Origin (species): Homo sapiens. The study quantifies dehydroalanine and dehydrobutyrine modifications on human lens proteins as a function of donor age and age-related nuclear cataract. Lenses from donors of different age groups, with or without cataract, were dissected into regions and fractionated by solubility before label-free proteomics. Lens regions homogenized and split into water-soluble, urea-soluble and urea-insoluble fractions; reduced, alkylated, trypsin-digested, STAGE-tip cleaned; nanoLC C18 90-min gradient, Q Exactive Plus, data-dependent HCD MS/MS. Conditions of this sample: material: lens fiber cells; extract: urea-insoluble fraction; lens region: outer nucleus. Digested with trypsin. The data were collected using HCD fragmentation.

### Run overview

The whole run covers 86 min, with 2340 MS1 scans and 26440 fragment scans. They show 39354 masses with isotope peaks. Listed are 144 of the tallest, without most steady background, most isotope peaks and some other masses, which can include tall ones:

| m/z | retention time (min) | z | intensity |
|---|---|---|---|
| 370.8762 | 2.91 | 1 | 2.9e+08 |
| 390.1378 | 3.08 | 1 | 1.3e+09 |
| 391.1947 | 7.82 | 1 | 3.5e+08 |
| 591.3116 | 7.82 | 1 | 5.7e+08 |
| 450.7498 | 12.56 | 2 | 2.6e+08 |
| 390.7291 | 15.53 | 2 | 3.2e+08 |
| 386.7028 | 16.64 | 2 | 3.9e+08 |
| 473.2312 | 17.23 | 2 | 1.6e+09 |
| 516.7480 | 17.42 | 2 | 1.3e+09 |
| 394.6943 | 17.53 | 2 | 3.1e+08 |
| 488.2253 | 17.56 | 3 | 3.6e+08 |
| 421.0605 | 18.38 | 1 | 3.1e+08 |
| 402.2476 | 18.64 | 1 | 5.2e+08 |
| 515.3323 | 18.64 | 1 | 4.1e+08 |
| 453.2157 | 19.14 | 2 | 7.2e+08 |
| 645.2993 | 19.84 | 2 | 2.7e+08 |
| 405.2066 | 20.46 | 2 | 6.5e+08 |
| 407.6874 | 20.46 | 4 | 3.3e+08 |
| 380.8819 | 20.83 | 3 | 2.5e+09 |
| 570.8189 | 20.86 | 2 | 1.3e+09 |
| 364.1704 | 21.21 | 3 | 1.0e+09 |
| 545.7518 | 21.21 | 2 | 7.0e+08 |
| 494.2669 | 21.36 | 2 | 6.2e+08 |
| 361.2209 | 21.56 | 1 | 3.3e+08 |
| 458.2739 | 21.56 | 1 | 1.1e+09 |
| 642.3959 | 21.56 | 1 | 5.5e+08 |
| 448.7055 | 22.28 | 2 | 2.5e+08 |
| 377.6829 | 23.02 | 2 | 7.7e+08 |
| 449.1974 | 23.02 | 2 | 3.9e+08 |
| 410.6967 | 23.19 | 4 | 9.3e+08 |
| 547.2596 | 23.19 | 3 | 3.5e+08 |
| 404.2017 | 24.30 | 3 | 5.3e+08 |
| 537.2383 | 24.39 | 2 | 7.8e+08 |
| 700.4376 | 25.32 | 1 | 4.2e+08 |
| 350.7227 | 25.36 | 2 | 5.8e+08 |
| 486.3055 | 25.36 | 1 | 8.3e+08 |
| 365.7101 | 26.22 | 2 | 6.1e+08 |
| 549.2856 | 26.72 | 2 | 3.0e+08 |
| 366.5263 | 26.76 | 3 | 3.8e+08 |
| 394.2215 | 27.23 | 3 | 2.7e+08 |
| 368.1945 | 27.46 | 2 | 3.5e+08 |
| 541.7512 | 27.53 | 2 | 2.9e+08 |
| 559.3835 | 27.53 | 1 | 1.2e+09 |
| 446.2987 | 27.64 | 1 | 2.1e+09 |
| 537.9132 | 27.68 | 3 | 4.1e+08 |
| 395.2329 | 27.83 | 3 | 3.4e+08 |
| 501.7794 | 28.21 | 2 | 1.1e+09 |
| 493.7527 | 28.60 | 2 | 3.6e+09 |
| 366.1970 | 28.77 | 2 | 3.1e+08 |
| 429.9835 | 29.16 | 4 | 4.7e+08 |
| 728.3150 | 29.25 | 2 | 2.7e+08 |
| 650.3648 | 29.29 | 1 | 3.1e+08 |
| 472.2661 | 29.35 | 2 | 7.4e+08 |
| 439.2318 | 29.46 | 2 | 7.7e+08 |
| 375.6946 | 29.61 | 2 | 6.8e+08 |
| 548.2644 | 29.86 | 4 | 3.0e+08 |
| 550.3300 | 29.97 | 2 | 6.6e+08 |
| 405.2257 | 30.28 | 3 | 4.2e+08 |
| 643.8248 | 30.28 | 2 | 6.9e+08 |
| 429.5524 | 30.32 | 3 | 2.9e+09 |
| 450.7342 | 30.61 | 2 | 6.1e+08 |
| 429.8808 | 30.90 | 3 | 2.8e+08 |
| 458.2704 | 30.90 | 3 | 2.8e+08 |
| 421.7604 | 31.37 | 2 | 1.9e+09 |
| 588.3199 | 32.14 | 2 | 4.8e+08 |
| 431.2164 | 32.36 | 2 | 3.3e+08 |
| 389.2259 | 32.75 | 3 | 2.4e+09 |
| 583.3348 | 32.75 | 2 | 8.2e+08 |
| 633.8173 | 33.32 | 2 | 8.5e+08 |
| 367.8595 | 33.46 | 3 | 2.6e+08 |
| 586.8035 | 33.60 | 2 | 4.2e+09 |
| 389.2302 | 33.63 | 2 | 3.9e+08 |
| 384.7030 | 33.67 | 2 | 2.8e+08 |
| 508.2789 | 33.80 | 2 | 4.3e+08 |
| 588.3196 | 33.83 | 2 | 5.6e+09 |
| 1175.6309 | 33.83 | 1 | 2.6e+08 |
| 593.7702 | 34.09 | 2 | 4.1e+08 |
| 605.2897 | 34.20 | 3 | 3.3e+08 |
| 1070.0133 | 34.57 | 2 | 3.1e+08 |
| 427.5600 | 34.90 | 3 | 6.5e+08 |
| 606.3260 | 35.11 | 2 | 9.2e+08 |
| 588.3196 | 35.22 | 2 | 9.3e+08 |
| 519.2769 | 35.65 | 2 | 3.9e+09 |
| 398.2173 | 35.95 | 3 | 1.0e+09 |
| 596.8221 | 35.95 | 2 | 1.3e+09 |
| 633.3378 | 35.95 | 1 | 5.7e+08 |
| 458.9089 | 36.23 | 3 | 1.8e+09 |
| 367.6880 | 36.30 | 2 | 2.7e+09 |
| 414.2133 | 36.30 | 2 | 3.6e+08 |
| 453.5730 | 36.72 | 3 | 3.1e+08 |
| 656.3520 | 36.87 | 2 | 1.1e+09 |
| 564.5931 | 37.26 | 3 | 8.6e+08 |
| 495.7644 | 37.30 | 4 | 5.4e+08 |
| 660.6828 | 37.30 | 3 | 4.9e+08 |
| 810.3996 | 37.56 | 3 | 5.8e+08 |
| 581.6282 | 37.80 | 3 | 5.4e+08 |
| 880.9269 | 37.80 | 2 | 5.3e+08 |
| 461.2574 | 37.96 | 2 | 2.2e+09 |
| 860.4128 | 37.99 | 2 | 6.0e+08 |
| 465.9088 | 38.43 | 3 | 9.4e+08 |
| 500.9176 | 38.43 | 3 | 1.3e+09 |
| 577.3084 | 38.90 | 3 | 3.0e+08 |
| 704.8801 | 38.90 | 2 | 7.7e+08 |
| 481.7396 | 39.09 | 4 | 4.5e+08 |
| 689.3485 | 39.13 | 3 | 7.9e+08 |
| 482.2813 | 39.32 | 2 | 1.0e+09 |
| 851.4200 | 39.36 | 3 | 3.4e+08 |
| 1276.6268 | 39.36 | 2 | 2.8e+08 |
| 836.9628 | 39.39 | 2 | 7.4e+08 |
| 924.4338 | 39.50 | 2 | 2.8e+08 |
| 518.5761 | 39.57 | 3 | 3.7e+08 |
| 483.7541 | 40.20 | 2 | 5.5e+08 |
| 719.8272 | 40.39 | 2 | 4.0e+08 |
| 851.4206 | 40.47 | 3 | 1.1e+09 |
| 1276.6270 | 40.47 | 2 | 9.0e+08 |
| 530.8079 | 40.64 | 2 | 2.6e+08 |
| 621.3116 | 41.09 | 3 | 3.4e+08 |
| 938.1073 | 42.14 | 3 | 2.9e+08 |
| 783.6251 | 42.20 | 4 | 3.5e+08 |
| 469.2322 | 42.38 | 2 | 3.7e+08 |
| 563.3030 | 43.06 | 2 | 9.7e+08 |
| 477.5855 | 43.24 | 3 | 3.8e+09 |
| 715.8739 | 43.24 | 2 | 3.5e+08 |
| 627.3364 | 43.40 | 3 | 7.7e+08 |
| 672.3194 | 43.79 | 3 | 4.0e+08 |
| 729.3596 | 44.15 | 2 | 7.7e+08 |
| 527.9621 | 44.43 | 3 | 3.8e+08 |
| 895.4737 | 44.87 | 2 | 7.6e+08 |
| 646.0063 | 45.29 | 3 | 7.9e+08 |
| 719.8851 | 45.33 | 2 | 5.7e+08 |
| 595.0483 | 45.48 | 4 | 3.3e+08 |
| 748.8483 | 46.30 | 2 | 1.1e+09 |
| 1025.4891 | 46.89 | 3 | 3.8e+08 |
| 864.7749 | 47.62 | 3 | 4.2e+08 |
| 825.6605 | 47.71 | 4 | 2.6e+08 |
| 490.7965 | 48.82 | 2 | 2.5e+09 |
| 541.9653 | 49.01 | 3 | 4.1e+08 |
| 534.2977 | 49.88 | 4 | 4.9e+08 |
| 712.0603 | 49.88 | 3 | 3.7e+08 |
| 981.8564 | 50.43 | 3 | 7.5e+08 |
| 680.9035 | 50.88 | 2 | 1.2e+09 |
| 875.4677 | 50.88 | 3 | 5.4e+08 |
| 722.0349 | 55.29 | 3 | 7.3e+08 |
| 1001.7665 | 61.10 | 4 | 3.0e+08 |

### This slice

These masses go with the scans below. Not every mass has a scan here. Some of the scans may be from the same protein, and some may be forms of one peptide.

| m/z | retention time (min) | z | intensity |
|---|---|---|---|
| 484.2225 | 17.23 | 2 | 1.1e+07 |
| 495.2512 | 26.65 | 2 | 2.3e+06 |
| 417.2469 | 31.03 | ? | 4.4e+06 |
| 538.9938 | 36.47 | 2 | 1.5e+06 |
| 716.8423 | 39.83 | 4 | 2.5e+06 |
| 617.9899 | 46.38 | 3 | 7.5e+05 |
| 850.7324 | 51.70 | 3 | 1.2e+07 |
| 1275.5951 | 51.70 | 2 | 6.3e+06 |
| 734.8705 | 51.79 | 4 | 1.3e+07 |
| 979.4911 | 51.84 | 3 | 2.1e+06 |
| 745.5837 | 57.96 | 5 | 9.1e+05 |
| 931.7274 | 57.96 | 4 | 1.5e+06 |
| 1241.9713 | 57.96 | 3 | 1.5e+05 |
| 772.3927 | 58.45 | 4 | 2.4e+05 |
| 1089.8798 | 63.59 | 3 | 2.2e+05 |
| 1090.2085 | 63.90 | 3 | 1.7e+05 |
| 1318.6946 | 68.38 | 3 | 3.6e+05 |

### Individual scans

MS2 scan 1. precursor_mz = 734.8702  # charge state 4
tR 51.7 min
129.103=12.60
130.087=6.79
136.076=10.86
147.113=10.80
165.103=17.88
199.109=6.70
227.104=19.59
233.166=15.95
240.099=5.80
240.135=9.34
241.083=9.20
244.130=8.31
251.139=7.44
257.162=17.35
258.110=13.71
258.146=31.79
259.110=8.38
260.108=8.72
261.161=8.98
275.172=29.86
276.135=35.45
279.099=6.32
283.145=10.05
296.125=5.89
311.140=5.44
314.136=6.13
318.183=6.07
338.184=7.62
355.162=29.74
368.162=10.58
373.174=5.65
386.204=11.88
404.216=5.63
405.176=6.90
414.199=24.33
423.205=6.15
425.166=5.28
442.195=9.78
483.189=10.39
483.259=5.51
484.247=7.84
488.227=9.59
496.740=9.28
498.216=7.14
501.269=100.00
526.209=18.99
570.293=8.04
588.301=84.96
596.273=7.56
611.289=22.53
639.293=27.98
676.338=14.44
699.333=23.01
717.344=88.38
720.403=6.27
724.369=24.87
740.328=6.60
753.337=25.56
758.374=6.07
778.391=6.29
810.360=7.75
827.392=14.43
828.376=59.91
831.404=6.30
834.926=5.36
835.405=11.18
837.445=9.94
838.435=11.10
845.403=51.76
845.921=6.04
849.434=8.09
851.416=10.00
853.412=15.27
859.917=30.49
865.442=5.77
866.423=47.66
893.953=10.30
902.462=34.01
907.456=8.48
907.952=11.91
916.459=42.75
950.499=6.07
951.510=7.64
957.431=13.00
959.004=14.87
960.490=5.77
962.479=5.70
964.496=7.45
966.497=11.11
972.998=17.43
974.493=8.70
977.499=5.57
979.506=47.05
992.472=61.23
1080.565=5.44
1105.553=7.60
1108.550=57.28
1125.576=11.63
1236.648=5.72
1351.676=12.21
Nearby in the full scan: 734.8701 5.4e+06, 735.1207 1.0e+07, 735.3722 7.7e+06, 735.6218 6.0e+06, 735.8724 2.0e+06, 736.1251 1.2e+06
Identified fragments: {"147.113": "y1", "275.172": "y2", "404.216": "y3", "501.269": "y4", "251.139": "y4 2+", "588.301": "y5", "717.344": "y6", "845.403": "y7", "423.205": "y7 2+", "992.472": "y8", "496.740": "y8 2+", "1105.553": "y9", "260.108": "b2", "526.209": "b4", "639.293": "b5", "753.337": "b6", "866.423": "b7", "979.506": "b8", "1108.550": "b9", "1236.648": "b10", "1351.676": "b11", "676.338": "b11 2+", "831.404": "b13 2+", "859.917": "b14 2+", "916.459": "b15 2+", "972.998": "b16 2+", "129.103": "y1-H2O", "130.087": "y1-NH3", "257.162": "y2-H2O", "258.146": "y2-NH3", "386.204": "y3-H2O", "483.259": "y4-H2O", "484.247": "y4-NH3", "570.293": "y5-H2O", "699.333": "y6-H2O", "827.392": "y7-H2O", "828.376": "y7-NH3", "414.199": "y7-H2O 2+", "488.227": "y8-NH3 2+", "962.479": "b8-NH3", "907.456": "b15-H2O 2+", "907.952": "b15-NH3 2+", "964.496": "b16-NH3 2+", "498.216": "a4", "951.510": "a8", "199.109": "internal PE-CO", "227.104": "internal PE", "233.166": "internal LF-CO", "240.099": "internal QE-H2O", "244.130": "internal KD", "258.110": "internal QE", "261.161": "internal LF", "276.135": "internal FQ", "279.099": "internal DY", "283.145": "internal YF-CO", "296.125": "internal ESP-H2O", "311.140": "internal YF", "314.136": "internal ESP", "318.183": "internal FGL", "355.162": "internal PEQ", "368.162": "internal YFG", "373.174": "internal EKD", "405.176": "internal FQE", "442.195": "internal QESP", "483.189": "internal DYFG", "136.076": "imm. Y"}
Putative IDs:
  VC(cam)EHLNLLEKDYFGLLFQESPEQK, probability 99%

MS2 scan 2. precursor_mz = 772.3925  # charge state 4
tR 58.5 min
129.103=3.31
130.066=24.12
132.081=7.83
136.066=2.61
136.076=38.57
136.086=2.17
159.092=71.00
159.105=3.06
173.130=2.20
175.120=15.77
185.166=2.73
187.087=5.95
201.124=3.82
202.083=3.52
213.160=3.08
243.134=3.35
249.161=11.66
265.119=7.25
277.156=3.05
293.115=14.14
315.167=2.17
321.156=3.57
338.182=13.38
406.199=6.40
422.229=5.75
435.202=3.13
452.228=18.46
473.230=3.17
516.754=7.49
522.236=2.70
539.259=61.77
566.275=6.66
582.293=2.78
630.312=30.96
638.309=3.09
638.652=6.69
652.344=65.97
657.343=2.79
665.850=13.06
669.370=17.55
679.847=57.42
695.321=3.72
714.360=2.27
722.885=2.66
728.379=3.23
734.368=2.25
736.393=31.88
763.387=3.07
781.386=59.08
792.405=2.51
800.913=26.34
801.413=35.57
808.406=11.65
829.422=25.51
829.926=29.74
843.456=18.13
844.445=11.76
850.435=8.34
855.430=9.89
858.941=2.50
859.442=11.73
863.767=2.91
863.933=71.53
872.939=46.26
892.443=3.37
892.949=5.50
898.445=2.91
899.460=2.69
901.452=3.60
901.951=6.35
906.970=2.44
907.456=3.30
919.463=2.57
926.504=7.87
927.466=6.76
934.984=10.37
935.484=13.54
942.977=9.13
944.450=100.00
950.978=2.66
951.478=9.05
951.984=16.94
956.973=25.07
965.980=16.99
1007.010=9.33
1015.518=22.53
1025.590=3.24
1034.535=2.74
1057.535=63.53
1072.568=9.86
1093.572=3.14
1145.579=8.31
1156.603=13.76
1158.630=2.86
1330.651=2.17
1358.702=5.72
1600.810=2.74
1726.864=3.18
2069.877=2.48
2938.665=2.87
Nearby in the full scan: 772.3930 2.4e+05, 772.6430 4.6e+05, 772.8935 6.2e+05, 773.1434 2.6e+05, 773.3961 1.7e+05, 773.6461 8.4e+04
Identified fragments: {"175.120": "y1", "338.182": "y2", "452.228": "y3", "539.259": "y4", "652.344": "y5", "781.386": "y6", "944.450": "y7", "1057.535": "y8", "1156.603": "y9", "566.275": "b4", "695.321": "b5", "808.406": "b6", "473.230": "b7 2+", "516.754": "b8 2+", "1145.579": "b9", "630.312": "b10 2+", "1358.702": "b11", "679.847": "b11 2+", "736.393": "b12 2+", "1600.810": "b13", "800.913": "b13 2+", "829.422": "b14 2+", "872.939": "b15 2+", "582.293": "b15 3+", "965.980": "b16 2+", "1015.518": "b17 2+", "321.156": "y2-NH3", "435.202": "y3-NH3", "522.236": "y4-NH3", "792.405": "b13-NH3 2+", "1726.864": "b15-H2O", "863.933": "b15-H2O 2+", "956.973": "b16-H2O 2+", "1007.010": "b17-NH3 2+", "173.130": "internal SL-CO", "185.166": "internal VL-CO", "201.124": "internal SL", "202.083": "internal SN", "213.160": "internal VL", "243.134": "internal EI", "249.161": "internal LY-CO", "265.119": "internal YE-CO", "277.156": "internal LY", "293.115": "internal YE", "315.167": "internal SLN", "406.199": "internal LYE", "136.076": "imm. Y", "159.092": "imm. W", "801.413": "b13 2+ isotope", "829.926": "b14 2+ isotope"}
Putative IDs:
  FRFN(deam)EIHSLNVLEGSWVLYELSNYR, probability 90%

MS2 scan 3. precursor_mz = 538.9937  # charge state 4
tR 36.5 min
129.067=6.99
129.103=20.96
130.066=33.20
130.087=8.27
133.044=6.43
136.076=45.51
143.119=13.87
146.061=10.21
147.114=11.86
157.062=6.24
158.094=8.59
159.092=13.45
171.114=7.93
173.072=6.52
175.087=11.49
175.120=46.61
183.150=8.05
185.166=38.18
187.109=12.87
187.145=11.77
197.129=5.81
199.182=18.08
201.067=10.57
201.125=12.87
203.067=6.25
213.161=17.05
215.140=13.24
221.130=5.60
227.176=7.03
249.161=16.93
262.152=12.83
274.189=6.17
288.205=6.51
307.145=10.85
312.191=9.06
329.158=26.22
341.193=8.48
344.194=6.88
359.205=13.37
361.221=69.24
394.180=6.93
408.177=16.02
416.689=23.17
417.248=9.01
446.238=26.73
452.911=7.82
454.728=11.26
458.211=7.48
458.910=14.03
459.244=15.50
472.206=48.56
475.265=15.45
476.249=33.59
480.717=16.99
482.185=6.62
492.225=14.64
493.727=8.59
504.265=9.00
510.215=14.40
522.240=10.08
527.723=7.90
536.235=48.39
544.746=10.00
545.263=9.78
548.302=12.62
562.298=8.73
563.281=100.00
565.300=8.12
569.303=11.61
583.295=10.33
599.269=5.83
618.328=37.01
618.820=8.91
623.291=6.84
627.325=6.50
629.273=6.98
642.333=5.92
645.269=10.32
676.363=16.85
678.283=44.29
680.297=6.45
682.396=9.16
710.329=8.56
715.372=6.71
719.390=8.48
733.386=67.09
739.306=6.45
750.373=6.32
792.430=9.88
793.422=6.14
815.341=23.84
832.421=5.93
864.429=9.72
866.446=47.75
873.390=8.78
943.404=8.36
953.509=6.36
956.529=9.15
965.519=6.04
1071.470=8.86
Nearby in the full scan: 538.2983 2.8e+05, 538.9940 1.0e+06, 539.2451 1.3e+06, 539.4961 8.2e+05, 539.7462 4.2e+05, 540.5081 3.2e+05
Identified fragments: {"175.120": "y1", "274.189": "y2", "361.221": "y3", "476.249": "y4", "563.281": "y5", "676.363": "y6", "733.386": "y7", "864.429": "y8", "329.158": "b3", "492.225": "b4", "678.283": "b6", "815.341": "b7", "408.177": "b7 2+", "943.404": "b8", "472.206": "b8 2+", "1071.470": "b9", "536.235": "b9 2+", "645.269": "b10 2+", "739.306": "b12 2+", "158.094": "y1-NH3", "344.194": "y3-NH3", "545.263": "y5-H2O", "715.372": "y7-H2O", "527.723": "b9-NH3 2+", "143.119": "internal GL-CO", "171.114": "internal GL", "187.109": "internal SV", "201.125": "internal LS", "203.067": "internal SD", "136.076": "imm. Y", "159.092": "imm. W"}
Putative IDs:
  RGDYADHQQW(diox)MGLSDSVR, probability 90%

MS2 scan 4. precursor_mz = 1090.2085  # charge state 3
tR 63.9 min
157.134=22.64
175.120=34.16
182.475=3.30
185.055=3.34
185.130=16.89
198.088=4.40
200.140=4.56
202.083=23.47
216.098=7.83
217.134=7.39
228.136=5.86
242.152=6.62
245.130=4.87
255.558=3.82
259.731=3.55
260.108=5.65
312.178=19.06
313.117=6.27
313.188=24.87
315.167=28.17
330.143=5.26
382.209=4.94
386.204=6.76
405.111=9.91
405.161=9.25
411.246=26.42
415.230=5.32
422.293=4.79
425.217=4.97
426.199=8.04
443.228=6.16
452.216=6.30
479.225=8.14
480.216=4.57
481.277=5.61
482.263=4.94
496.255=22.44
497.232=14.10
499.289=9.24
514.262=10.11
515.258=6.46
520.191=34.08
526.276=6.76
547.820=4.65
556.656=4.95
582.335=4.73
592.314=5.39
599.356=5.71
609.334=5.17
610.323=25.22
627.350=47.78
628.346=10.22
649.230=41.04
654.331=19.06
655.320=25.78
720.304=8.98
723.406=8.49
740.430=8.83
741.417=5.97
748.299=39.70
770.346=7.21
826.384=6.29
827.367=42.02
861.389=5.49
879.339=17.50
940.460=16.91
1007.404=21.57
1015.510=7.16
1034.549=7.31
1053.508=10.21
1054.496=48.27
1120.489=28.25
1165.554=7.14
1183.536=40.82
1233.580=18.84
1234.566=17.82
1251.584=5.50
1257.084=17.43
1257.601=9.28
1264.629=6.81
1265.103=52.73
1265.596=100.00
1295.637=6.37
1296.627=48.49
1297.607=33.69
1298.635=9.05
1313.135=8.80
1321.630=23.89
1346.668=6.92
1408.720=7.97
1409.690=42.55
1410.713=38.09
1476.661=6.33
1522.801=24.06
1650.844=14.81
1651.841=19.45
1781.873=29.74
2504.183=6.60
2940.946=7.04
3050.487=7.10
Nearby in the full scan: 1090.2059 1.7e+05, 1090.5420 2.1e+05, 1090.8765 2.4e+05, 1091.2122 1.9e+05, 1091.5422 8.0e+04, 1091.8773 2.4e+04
Identified fragments: {"175.120": "y1", "312.178": "y2", "411.246": "y3", "526.276": "y4", "655.320": "y5", "770.346": "y6", "827.367": "y7", "940.460": "y8", "1054.496": "y9", "1183.536": "y10", "1296.627": "y11", "1409.690": "y12", "1522.801": "y13", "1650.844": "y14", "1781.873": "y15", "1265.103": "y21 2+", "1321.630": "y22 2+", "185.130": "b2", "313.188": "b3", "514.262": "b5", "627.350": "b6", "740.430": "b7", "1313.135": "y22-NH3 2+", "382.209": "b4-H2O", "496.255": "b5-H2O", "497.232": "b5-NH3", "609.334": "b6-H2O", "610.323": "b6-NH3", "723.406": "b7-NH3", "157.134": "a2", "599.356": "a6", "198.088": "internal QS-H2O", "200.140": "internal NI-CO", "202.083": "internal SN", "216.098": "internal QS", "217.134": "internal PF-CO", "228.136": "internal NI", "242.152": "internal LQ", "245.130": "internal PF", "260.108": "internal MQ", "315.167": "internal SNI", "330.143": "internal QSN", "405.111": "internal C(cam)DE", "405.161": "internal PFC(cam)", "443.228": "internal LQSN", "520.191": "internal PFC(cam)D", "649.230": "internal PFC(cam)DE", "748.299": "internal PFC(cam)DEV", "1265.596": "y21 2+ isotope", "1651.841": "y14 isotope"}
Putative IDs:
  ALQSNIIPFC(cam)DEVMQLLLENLGN(deam)EN(deam)VHR, probability 99%

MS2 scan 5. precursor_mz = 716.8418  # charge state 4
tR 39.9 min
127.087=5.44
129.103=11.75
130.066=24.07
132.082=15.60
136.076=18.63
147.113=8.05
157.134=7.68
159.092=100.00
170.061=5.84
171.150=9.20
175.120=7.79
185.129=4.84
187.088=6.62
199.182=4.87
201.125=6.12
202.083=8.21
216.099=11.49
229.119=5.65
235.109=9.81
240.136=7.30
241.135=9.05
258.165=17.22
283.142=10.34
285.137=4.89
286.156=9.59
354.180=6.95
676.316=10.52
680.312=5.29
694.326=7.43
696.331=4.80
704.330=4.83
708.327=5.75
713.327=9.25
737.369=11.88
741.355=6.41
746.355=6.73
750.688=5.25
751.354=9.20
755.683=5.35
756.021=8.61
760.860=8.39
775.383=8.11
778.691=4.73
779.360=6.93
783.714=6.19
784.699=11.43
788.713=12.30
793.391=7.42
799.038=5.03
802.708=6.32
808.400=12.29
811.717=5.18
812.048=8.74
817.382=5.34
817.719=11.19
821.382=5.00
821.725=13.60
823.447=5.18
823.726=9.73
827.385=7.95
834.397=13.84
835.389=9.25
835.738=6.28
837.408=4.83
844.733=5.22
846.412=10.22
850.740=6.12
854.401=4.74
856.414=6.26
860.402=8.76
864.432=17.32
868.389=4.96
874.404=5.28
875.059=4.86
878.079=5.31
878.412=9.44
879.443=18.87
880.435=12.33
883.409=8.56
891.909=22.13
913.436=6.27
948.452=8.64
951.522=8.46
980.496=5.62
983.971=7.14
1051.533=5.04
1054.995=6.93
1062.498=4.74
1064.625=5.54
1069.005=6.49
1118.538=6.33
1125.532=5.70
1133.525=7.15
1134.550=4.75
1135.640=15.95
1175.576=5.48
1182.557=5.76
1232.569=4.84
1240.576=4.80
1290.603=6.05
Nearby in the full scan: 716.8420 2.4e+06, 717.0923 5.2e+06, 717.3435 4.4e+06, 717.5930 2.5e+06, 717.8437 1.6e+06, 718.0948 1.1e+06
Identified fragments: {"147.113": "y1", "737.369": "y7", "808.400": "y8", "879.443": "y9", "980.496": "y10", "1051.533": "y11", "1182.557": "y12", "694.326": "b5", "793.391": "b6", "864.432": "b7", "129.103": "y1-H2O", "130.066": "y2-NH3 2+", "240.136": "b2-H2O", "676.316": "b5-H2O", "775.383": "b6-H2O", "846.412": "b7-H2O", "704.330": "b11-H2O 2+", "136.076": "imm. Y"}
Putative IDs:
  EKLC(cam)YVALDFE(cam)QEMATAASSSSLEK, probability 10%
  EKLC(cam)YVALD(cam)FEQEMATAASSSSLEK, probability 10%
  EKLC(cam)YVALDFEQE(cam)MATAASSSSLEK, probability 10%
  EKLC(cam)YVALDFEQEM(cam)ATAASSSSLEK, probability 10%
  other, probability 60%
The fragments leave the site open.

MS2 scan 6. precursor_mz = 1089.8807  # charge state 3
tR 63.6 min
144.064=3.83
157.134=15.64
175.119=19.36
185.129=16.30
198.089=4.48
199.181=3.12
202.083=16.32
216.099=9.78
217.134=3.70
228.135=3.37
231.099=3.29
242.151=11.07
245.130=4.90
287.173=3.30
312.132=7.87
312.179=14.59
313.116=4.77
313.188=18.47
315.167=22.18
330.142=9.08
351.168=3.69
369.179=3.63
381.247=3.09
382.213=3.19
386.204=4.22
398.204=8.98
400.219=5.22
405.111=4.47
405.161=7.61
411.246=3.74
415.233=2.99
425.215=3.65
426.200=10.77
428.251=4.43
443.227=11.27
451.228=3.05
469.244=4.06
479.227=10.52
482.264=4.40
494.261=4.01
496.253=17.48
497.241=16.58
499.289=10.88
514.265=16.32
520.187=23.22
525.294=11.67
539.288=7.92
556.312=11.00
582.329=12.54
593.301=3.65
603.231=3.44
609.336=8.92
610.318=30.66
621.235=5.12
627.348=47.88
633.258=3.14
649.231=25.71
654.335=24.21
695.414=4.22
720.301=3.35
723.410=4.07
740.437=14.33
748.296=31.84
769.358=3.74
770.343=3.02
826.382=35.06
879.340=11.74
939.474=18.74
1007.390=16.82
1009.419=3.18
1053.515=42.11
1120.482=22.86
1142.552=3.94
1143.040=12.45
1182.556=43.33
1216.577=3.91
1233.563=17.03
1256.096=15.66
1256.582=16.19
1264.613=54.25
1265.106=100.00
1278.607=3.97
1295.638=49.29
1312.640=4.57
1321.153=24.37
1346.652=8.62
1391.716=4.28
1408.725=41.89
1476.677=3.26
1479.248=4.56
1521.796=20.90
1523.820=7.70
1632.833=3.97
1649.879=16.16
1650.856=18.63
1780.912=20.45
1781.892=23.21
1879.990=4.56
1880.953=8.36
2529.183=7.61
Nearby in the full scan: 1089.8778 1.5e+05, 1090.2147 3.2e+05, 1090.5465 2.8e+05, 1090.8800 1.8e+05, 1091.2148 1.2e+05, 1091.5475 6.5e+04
Against scan 4, the neutral mass is about 0.98 Da lighter. Shared peaks include that scan's b2, b3, b5, b6, b7, y1, y2 and y3. Moved by the same mass: that scan's y4 to 525.294, y5 to 654.335, y6 to 769.358, y7 to 826.382, y8 to 939.474.
Identified fragments: {"175.119": "y1", "312.179": "y2", "411.246": "y3", "525.294": "y4", "654.335": "y5", "769.358": "y6", "826.382": "y7", "939.474": "y8", "1053.515": "y9", "1182.556": "y10", "1295.638": "y11", "1408.725": "y12", "1521.796": "y13", "1649.879": "y14", "1780.912": "y15", "1879.990": "y16", "1142.552": "y19 2+", "1264.613": "y21 2+", "1321.153": "y22 2+", "185.129": "b2", "313.188": "b3", "400.219": "b4", "514.265": "b5", "627.348": "b6", "740.437": "b7", "1278.607": "y11-NH3", "1391.716": "y12-NH3", "1632.833": "y14-NH3", "1256.096": "y21-NH3 2+", "1312.640": "y22-NH3 2+", "382.213": "b4-H2O", "496.253": "b5-H2O", "497.241": "b5-NH3", "609.336": "b6-H2O", "610.318": "b6-NH3", "723.410": "b7-NH3", "157.134": "a2", "198.089": "internal QS-H2O", "202.083": "internal SN", "216.099": "internal QS", "217.134": "internal PF-CO", "228.135": "internal NI", "242.151": "internal LQ", "245.130": "internal PF", "312.132": "internal QSN-H2O", "315.167": "internal SNI", "330.142": "internal QSN", "405.111": "internal C(cam)DE", "405.161": "internal PFC(cam)", "428.251": "internal SNII", "443.227": "internal LQSN", "520.187": "internal PFC(cam)D", "649.231": "internal PFC(cam)DE", "748.296": "internal PFC(cam)DEV", "1265.106": "y21 2+ isotope"}
Putative IDs:
  ALQSNIIPFC(cam)DEVMQLLLENLGN(deam)ENVHR, probability 99%

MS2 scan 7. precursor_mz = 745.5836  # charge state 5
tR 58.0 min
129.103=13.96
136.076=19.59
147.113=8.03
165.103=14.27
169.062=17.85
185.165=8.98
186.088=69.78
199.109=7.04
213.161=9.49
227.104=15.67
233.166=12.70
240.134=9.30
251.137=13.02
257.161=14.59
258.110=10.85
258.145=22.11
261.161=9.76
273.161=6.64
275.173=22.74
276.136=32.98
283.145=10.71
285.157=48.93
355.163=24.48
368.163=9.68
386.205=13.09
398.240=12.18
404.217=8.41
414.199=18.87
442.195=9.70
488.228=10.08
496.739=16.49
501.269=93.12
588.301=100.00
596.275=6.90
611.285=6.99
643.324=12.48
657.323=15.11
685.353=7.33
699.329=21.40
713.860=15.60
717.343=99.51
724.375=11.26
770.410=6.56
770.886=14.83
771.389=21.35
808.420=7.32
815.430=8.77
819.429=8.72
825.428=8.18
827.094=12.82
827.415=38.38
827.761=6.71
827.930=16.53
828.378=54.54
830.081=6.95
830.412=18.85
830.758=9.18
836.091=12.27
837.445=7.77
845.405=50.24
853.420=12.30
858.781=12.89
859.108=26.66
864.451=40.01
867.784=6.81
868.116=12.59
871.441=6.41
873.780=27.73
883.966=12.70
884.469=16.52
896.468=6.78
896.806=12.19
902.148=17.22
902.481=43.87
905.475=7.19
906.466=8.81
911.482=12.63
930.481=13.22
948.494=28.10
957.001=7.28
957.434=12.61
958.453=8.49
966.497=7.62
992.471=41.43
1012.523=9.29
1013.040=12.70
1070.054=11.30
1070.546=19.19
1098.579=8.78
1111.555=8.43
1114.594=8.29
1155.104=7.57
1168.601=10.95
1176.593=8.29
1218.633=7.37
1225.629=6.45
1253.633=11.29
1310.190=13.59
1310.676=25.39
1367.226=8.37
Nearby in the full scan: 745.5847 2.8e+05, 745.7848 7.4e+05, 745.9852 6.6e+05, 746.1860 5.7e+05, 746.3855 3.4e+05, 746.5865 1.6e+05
Relative to scan 1, the neutral mass is about 787.43 Da heavier. The peaks in common include scan 1's y3, y4, y4 2+, y5, y6, y7, y8 and y8 2+. Shifted by that mass, divided by the ion's charge: scan 1's b11 2+ to 1070.054 (b18 2+ here), b14 2+ to 1253.633 (b21 2+ here), b15 2+ to 1310.190 (b22 2+ here).
Identified fragments: {"147.113": "y1", "275.173": "y2", "404.217": "y3", "501.269": "y4", "251.137": "y4 2+", "588.301": "y5", "717.343": "y6", "845.405": "y7", "992.471": "y8", "496.739": "y8 2+", "1218.633": "y10", "186.088": "b2", "285.157": "b3", "398.240": "b4", "657.323": "b11 2+", "713.860": "b12 2+", "770.886": "b13 2+", "883.966": "b15 2+", "948.494": "b16 2+", "1070.054": "b18 2+", "1253.633": "b21 2+", "836.091": "b21 3+", "1310.190": "b22 2+", "873.780": "b22 3+", "911.482": "b23 3+", "129.103": "y1-H2O", "258.145": "y2-NH3", "386.205": "y3-H2O", "699.329": "y6-H2O", "828.378": "y7-NH3", "414.199": "y7-H2O 2+", "488.228": "y8-NH3 2+", "169.062": "b2-NH3", "257.161": "a3", "185.165": "internal VL-CO", "199.109": "internal PE-CO", "213.161": "internal VL", "227.104": "internal PE", "233.166": "internal LF-CO", "258.110": "internal QE", "261.161": "internal LF", "276.136": "internal FQ", "355.163": "internal PEQ", "368.163": "internal YFG", "442.195": "internal QESP", "136.076": "imm. Y", "771.389": "b13 2+ isotope", "884.469": "b15 2+ isotope"}
Putative IDs:
  GQVLFDKVC(cam)EHLNLLEKDYFGLLFQESPEQK, probability 99%

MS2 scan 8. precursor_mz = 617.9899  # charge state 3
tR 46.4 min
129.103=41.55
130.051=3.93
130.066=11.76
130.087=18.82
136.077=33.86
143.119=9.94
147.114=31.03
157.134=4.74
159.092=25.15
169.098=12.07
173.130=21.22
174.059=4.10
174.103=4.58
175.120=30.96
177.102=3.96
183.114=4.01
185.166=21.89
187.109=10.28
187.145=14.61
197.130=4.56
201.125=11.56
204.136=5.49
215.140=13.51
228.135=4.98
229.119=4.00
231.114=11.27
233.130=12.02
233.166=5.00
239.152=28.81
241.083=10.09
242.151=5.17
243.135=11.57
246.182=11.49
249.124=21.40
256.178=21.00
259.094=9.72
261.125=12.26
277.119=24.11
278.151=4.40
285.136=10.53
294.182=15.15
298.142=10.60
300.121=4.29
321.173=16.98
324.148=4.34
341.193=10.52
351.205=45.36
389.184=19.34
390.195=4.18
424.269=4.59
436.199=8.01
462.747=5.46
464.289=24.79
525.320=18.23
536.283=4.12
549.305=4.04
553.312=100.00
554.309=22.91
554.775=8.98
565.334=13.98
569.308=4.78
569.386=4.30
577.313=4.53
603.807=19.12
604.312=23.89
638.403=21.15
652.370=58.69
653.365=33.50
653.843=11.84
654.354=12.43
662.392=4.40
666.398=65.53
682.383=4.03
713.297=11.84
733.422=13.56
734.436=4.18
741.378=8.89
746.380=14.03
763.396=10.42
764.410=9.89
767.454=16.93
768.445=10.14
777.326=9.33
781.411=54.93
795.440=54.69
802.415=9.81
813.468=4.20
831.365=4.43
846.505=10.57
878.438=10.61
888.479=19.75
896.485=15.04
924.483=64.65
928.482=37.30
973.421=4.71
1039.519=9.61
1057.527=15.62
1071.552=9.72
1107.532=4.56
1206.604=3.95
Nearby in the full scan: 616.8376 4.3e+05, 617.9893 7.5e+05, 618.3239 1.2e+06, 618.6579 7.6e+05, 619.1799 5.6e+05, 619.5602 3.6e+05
Identified fragments: {"147.114": "y1", "294.182": "y2", "351.205": "y3", "464.289": "y4", "565.334": "y5", "652.370": "y6", "781.411": "y7", "928.482": "y8", "1057.527": "y9", "256.178": "b2", "424.269": "b4", "553.312": "b5", "666.398": "b6", "795.440": "b7", "924.483": "b8", "462.747": "b8 2+", "1071.552": "b9", "536.283": "b9 2+", "129.103": "y1-H2O", "130.087": "y1-NH3", "763.396": "y7-H2O", "1039.519": "y9-H2O", "239.152": "b2-NH3", "525.320": "a5", "638.403": "a6", "896.485": "a8", "169.098": "internal PA", "187.145": "internal TI-CO", "197.130": "internal TI-H2O", "215.140": "internal TI", "241.083": "internal EQ(deam)-H2O", "243.135": "internal EL", "249.124": "internal Q(deam)F-CO", "259.094": "internal EQ(deam)", "277.119": "internal Q(deam)F", "298.142": "internal PAE"}
Putative IDs:
  VRPAELEQ(deam)FESTIGFK, probability 99%

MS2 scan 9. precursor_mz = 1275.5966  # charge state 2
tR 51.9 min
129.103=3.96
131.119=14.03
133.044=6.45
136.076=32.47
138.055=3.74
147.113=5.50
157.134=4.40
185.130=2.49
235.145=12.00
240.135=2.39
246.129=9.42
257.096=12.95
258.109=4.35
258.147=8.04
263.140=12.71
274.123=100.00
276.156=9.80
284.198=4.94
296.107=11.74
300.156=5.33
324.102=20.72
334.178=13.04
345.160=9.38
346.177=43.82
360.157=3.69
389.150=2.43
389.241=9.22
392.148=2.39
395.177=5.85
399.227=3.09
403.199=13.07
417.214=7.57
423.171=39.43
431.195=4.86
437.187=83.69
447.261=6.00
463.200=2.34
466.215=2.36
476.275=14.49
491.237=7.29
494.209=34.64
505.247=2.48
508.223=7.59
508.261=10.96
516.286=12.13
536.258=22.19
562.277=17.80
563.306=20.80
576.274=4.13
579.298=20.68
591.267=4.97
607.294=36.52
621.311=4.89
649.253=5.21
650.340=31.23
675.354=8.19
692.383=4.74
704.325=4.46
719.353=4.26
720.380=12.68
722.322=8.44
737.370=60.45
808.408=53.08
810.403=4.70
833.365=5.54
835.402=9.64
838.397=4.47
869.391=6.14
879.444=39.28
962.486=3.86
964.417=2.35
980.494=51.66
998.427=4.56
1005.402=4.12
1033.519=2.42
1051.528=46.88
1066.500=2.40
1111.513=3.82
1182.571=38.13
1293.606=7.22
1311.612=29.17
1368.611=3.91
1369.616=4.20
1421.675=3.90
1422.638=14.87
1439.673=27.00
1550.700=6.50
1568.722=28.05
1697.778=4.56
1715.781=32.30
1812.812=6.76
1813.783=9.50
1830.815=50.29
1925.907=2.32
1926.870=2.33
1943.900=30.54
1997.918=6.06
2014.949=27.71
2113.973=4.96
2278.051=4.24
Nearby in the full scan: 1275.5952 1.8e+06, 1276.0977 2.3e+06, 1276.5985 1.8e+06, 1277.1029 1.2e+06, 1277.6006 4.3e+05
Identified fragments: {"147.113": "y1", "276.156": "y2", "389.241": "y3", "476.275": "y4", "563.306": "y5", "650.340": "y6", "737.370": "y7", "808.408": "y8", "879.444": "y9", "980.494": "y10", "1051.528": "y11", "1182.571": "y12", "1311.612": "y13", "1439.673": "y14", "1568.722": "y15", "1715.781": "y16", "1830.815": "y17", "1943.900": "y18", "2014.949": "y19", "274.123": "b2", "437.187": "b3", "536.258": "b4", "607.294": "b5", "720.380": "b6", "835.402": "b7", "1111.513": "b9", "1368.611": "b11", "129.103": "y1-H2O", "258.147": "y2-H2O", "719.353": "y7-H2O", "962.486": "y10-H2O", "1033.519": "y11-H2O", "1293.606": "y13-H2O", "1421.675": "y14-H2O", "1422.638": "y14-NH3", "1550.700": "y15-H2O", "1697.778": "y16-H2O", "1812.812": "y17-H2O", "1925.907": "y18-H2O", "1926.870": "y18-NH3", "1997.918": "y19-NH3", "246.129": "a2", "508.261": "a4", "579.298": "a5", "692.383": "a6", "157.134": "internal AL-CO", "185.130": "internal AL", "235.145": "internal YV-CO", "258.109": "internal EQ", "263.140": "internal YV", "284.198": "internal VAL", "296.107": "internal C(cam)Y-CO", "300.156": "internal ALD", "324.102": "internal C(cam)Y", "334.178": "internal YVA", "389.150": "internal QEM", "392.148": "internal DFE", "399.227": "internal VALD", "423.171": "internal C(cam)YV", "447.261": "internal YVAL", "494.209": "internal C(cam)YVA", "133.044": "imm. C(cam)", "136.076": "imm. Y", "1369.616": "b11 isotope"}
Putative IDs:
  LC(cam)YVALDFEQEMATAASSSSLEK, probability 99%

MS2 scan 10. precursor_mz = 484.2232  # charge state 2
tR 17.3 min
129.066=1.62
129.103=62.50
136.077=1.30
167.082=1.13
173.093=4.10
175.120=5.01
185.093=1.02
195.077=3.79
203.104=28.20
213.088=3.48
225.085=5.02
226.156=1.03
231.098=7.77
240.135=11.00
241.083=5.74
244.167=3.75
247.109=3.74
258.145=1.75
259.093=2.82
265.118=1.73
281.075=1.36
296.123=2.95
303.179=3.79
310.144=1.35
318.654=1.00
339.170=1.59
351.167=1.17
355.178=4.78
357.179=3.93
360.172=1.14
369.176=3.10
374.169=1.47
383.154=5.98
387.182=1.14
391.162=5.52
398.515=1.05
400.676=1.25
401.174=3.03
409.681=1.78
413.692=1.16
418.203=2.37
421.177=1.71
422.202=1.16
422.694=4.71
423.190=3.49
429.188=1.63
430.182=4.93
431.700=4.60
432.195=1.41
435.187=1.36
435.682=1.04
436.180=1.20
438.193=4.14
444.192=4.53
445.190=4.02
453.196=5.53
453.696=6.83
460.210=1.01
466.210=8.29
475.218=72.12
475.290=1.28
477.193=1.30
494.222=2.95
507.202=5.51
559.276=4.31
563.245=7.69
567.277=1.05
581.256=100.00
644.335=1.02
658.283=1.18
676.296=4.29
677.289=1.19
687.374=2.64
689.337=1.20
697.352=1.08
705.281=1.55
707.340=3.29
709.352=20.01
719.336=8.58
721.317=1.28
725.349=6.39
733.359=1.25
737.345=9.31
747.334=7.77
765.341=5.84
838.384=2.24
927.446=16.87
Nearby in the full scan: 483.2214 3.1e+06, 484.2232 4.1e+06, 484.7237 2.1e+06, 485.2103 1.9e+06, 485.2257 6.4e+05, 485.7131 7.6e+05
Identified fragments: {"175.120": "y1", "453.196": "y3", "581.256": "y4", "838.384": "y6", "258.145": "b2", "387.182": "b3", "435.187": "y3-H2O", "563.245": "y4-H2O", "240.135": "b2-H2O", "369.176": "b3-H2O", "475.218": "precursor-H2O 2+"}
Putative IDs:
  EKEQMM(ox)R, probability 50%
  EKEQM(ox)MR, probability 40%
The fragments leave the site open.

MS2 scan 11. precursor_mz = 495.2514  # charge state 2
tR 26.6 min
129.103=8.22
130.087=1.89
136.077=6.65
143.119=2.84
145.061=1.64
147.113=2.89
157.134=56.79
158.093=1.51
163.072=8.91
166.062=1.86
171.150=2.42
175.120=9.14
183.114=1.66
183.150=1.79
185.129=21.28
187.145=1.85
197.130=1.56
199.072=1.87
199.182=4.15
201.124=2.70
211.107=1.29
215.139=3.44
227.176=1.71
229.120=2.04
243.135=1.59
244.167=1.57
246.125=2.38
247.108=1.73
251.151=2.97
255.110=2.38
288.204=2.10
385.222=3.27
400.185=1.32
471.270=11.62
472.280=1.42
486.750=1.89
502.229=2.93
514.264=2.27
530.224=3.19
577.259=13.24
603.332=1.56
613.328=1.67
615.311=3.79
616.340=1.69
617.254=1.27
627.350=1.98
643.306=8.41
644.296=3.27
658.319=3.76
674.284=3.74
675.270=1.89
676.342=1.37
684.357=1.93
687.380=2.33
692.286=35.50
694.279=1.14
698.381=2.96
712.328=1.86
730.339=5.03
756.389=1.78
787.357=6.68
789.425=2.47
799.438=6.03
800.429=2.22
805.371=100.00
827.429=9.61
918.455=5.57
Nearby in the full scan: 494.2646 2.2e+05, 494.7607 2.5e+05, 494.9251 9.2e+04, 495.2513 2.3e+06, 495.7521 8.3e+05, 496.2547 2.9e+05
Identified fragments: {"163.072": "y2", "577.259": "y5", "692.286": "y6", "805.371": "y7", "918.455": "y8", "185.129": "b2", "698.381": "b6", "827.429": "b7", "145.061": "y2-H2O", "787.357": "y7-H2O", "157.134": "a2", "799.438": "a7", "199.182": "internal LL-CO", "201.124": "internal LD-CO", "227.176": "internal LL", "229.120": "internal LD", "385.222": "internal LDR", "502.229": "internal REES", "514.264": "internal LDRE", "530.224": "internal DREE"}
Putative IDs:
  ALLDREESG, probability 99%

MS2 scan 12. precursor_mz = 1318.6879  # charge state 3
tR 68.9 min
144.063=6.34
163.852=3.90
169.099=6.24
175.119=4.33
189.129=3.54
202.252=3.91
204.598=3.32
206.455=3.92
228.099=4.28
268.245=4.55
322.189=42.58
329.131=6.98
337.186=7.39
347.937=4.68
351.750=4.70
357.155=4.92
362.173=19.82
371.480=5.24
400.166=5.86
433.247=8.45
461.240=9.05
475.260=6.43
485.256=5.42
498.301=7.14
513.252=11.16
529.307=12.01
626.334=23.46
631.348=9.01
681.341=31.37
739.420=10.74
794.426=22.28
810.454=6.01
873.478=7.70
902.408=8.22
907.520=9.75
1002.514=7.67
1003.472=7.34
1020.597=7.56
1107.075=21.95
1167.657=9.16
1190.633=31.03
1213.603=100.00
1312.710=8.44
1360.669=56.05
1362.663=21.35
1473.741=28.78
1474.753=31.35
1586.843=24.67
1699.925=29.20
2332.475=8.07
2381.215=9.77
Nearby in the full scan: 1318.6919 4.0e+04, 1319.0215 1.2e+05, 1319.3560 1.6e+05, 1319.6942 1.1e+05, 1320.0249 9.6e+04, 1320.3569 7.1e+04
Identified fragments: {"175.119": "y1", "322.189": "y2", "902.408": "y7", "1003.472": "y8", "1213.603": "y10", "1360.669": "y11", "1473.741": "y12", "1586.843": "y13", "1699.925": "y14", "1190.633": "y21 2+", "362.173": "b3", "461.240": "b4", "631.348": "b6", "873.478": "b8", "1002.514": "b9", "433.247": "a4", "169.099": "internal PA", "329.131": "internal PAC(cam)", "337.186": "internal PAPA", "400.166": "internal APAC(cam)", "513.252": "internal PAC(cam)AL", "626.334": "internal PAC(cam)ALL", "1474.753": "y12 isotope"}
Putative IDs:
  FVDVLGLEEESLGSVPAPAC(cam)ALLLLFPLTAQHEN(deam)FR, probability 90%

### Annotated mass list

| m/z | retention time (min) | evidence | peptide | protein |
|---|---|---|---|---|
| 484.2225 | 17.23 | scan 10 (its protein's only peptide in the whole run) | EKEQMM(ox)R (site uncertain) | EZR (rests on one peptide) |
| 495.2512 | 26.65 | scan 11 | ALLDREESG | BFSP2 |
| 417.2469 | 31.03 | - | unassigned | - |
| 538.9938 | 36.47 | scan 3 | RGDYADHQQW(diox)MGLSDSVR | CRYGD |
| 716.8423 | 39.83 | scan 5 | EKLC(cam)YVALDFE(cam)QEMATAASSSSLEK (only a guess) | ACTG1 (or a close relative), if the peptide is right |
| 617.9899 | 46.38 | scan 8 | VRPAELEQ(deam)FESTIGFK | EPB41L2 |
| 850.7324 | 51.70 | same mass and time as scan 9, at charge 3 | LC(cam)YVALDFEQEMATAASSSSLEK | ACTG1 (or a close relative) |
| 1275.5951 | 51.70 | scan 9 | LC(cam)YVALDFEQEMATAASSSSLEK | ACTG1 (or a close relative) |
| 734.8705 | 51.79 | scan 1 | VC(cam)EHLNLLEKDYFGLLFQESPEQK | EPB41L2 |
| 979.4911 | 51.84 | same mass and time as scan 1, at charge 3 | VC(cam)EHLNLLEKDYFGLLFQESPEQK | EPB41L2 |
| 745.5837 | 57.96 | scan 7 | GQVLFDKVC(cam)EHLNLLEKDYFGLLFQESPEQK | EPB41L2 |
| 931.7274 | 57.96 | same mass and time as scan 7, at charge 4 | GQVLFDKVC(cam)EHLNLLEKDYFGLLFQESPEQK | EPB41L2 |
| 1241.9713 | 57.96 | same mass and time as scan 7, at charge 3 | GQVLFDKVC(cam)EHLNLLEKDYFGLLFQESPEQK | EPB41L2 |
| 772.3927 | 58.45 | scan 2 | FRFN(deam)EIHSLNVLEGSWVLYELSNYR | CRYGD |
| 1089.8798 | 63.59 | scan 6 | ALQSNIIPFC(cam)DEVMQLLLENLGN(deam)ENVHR | KPNB1 |
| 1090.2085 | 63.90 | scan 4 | ALQSNIIPFC(cam)DEVMQLLLENLGN(deam)EN(deam)VHR | KPNB1 |
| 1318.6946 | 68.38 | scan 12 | FVDVLGLEEESLGSVPAPAC(cam)ALLLLFPLTAQHEN(deam)FR | UCHL1 |

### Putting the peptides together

- Scans 1, 7 and 8: 3 peptides of Band 4.1-like protein 2 (EPB41L2, O43491). These scans cover residues 240-270 and 459-474 of its 1005 residues.
- Scans 2 and 3: 2 peptides of Gamma-crystallin D (CRYGD, P07320). These scans cover residues 60-77 and 116-140 of its 174 residues.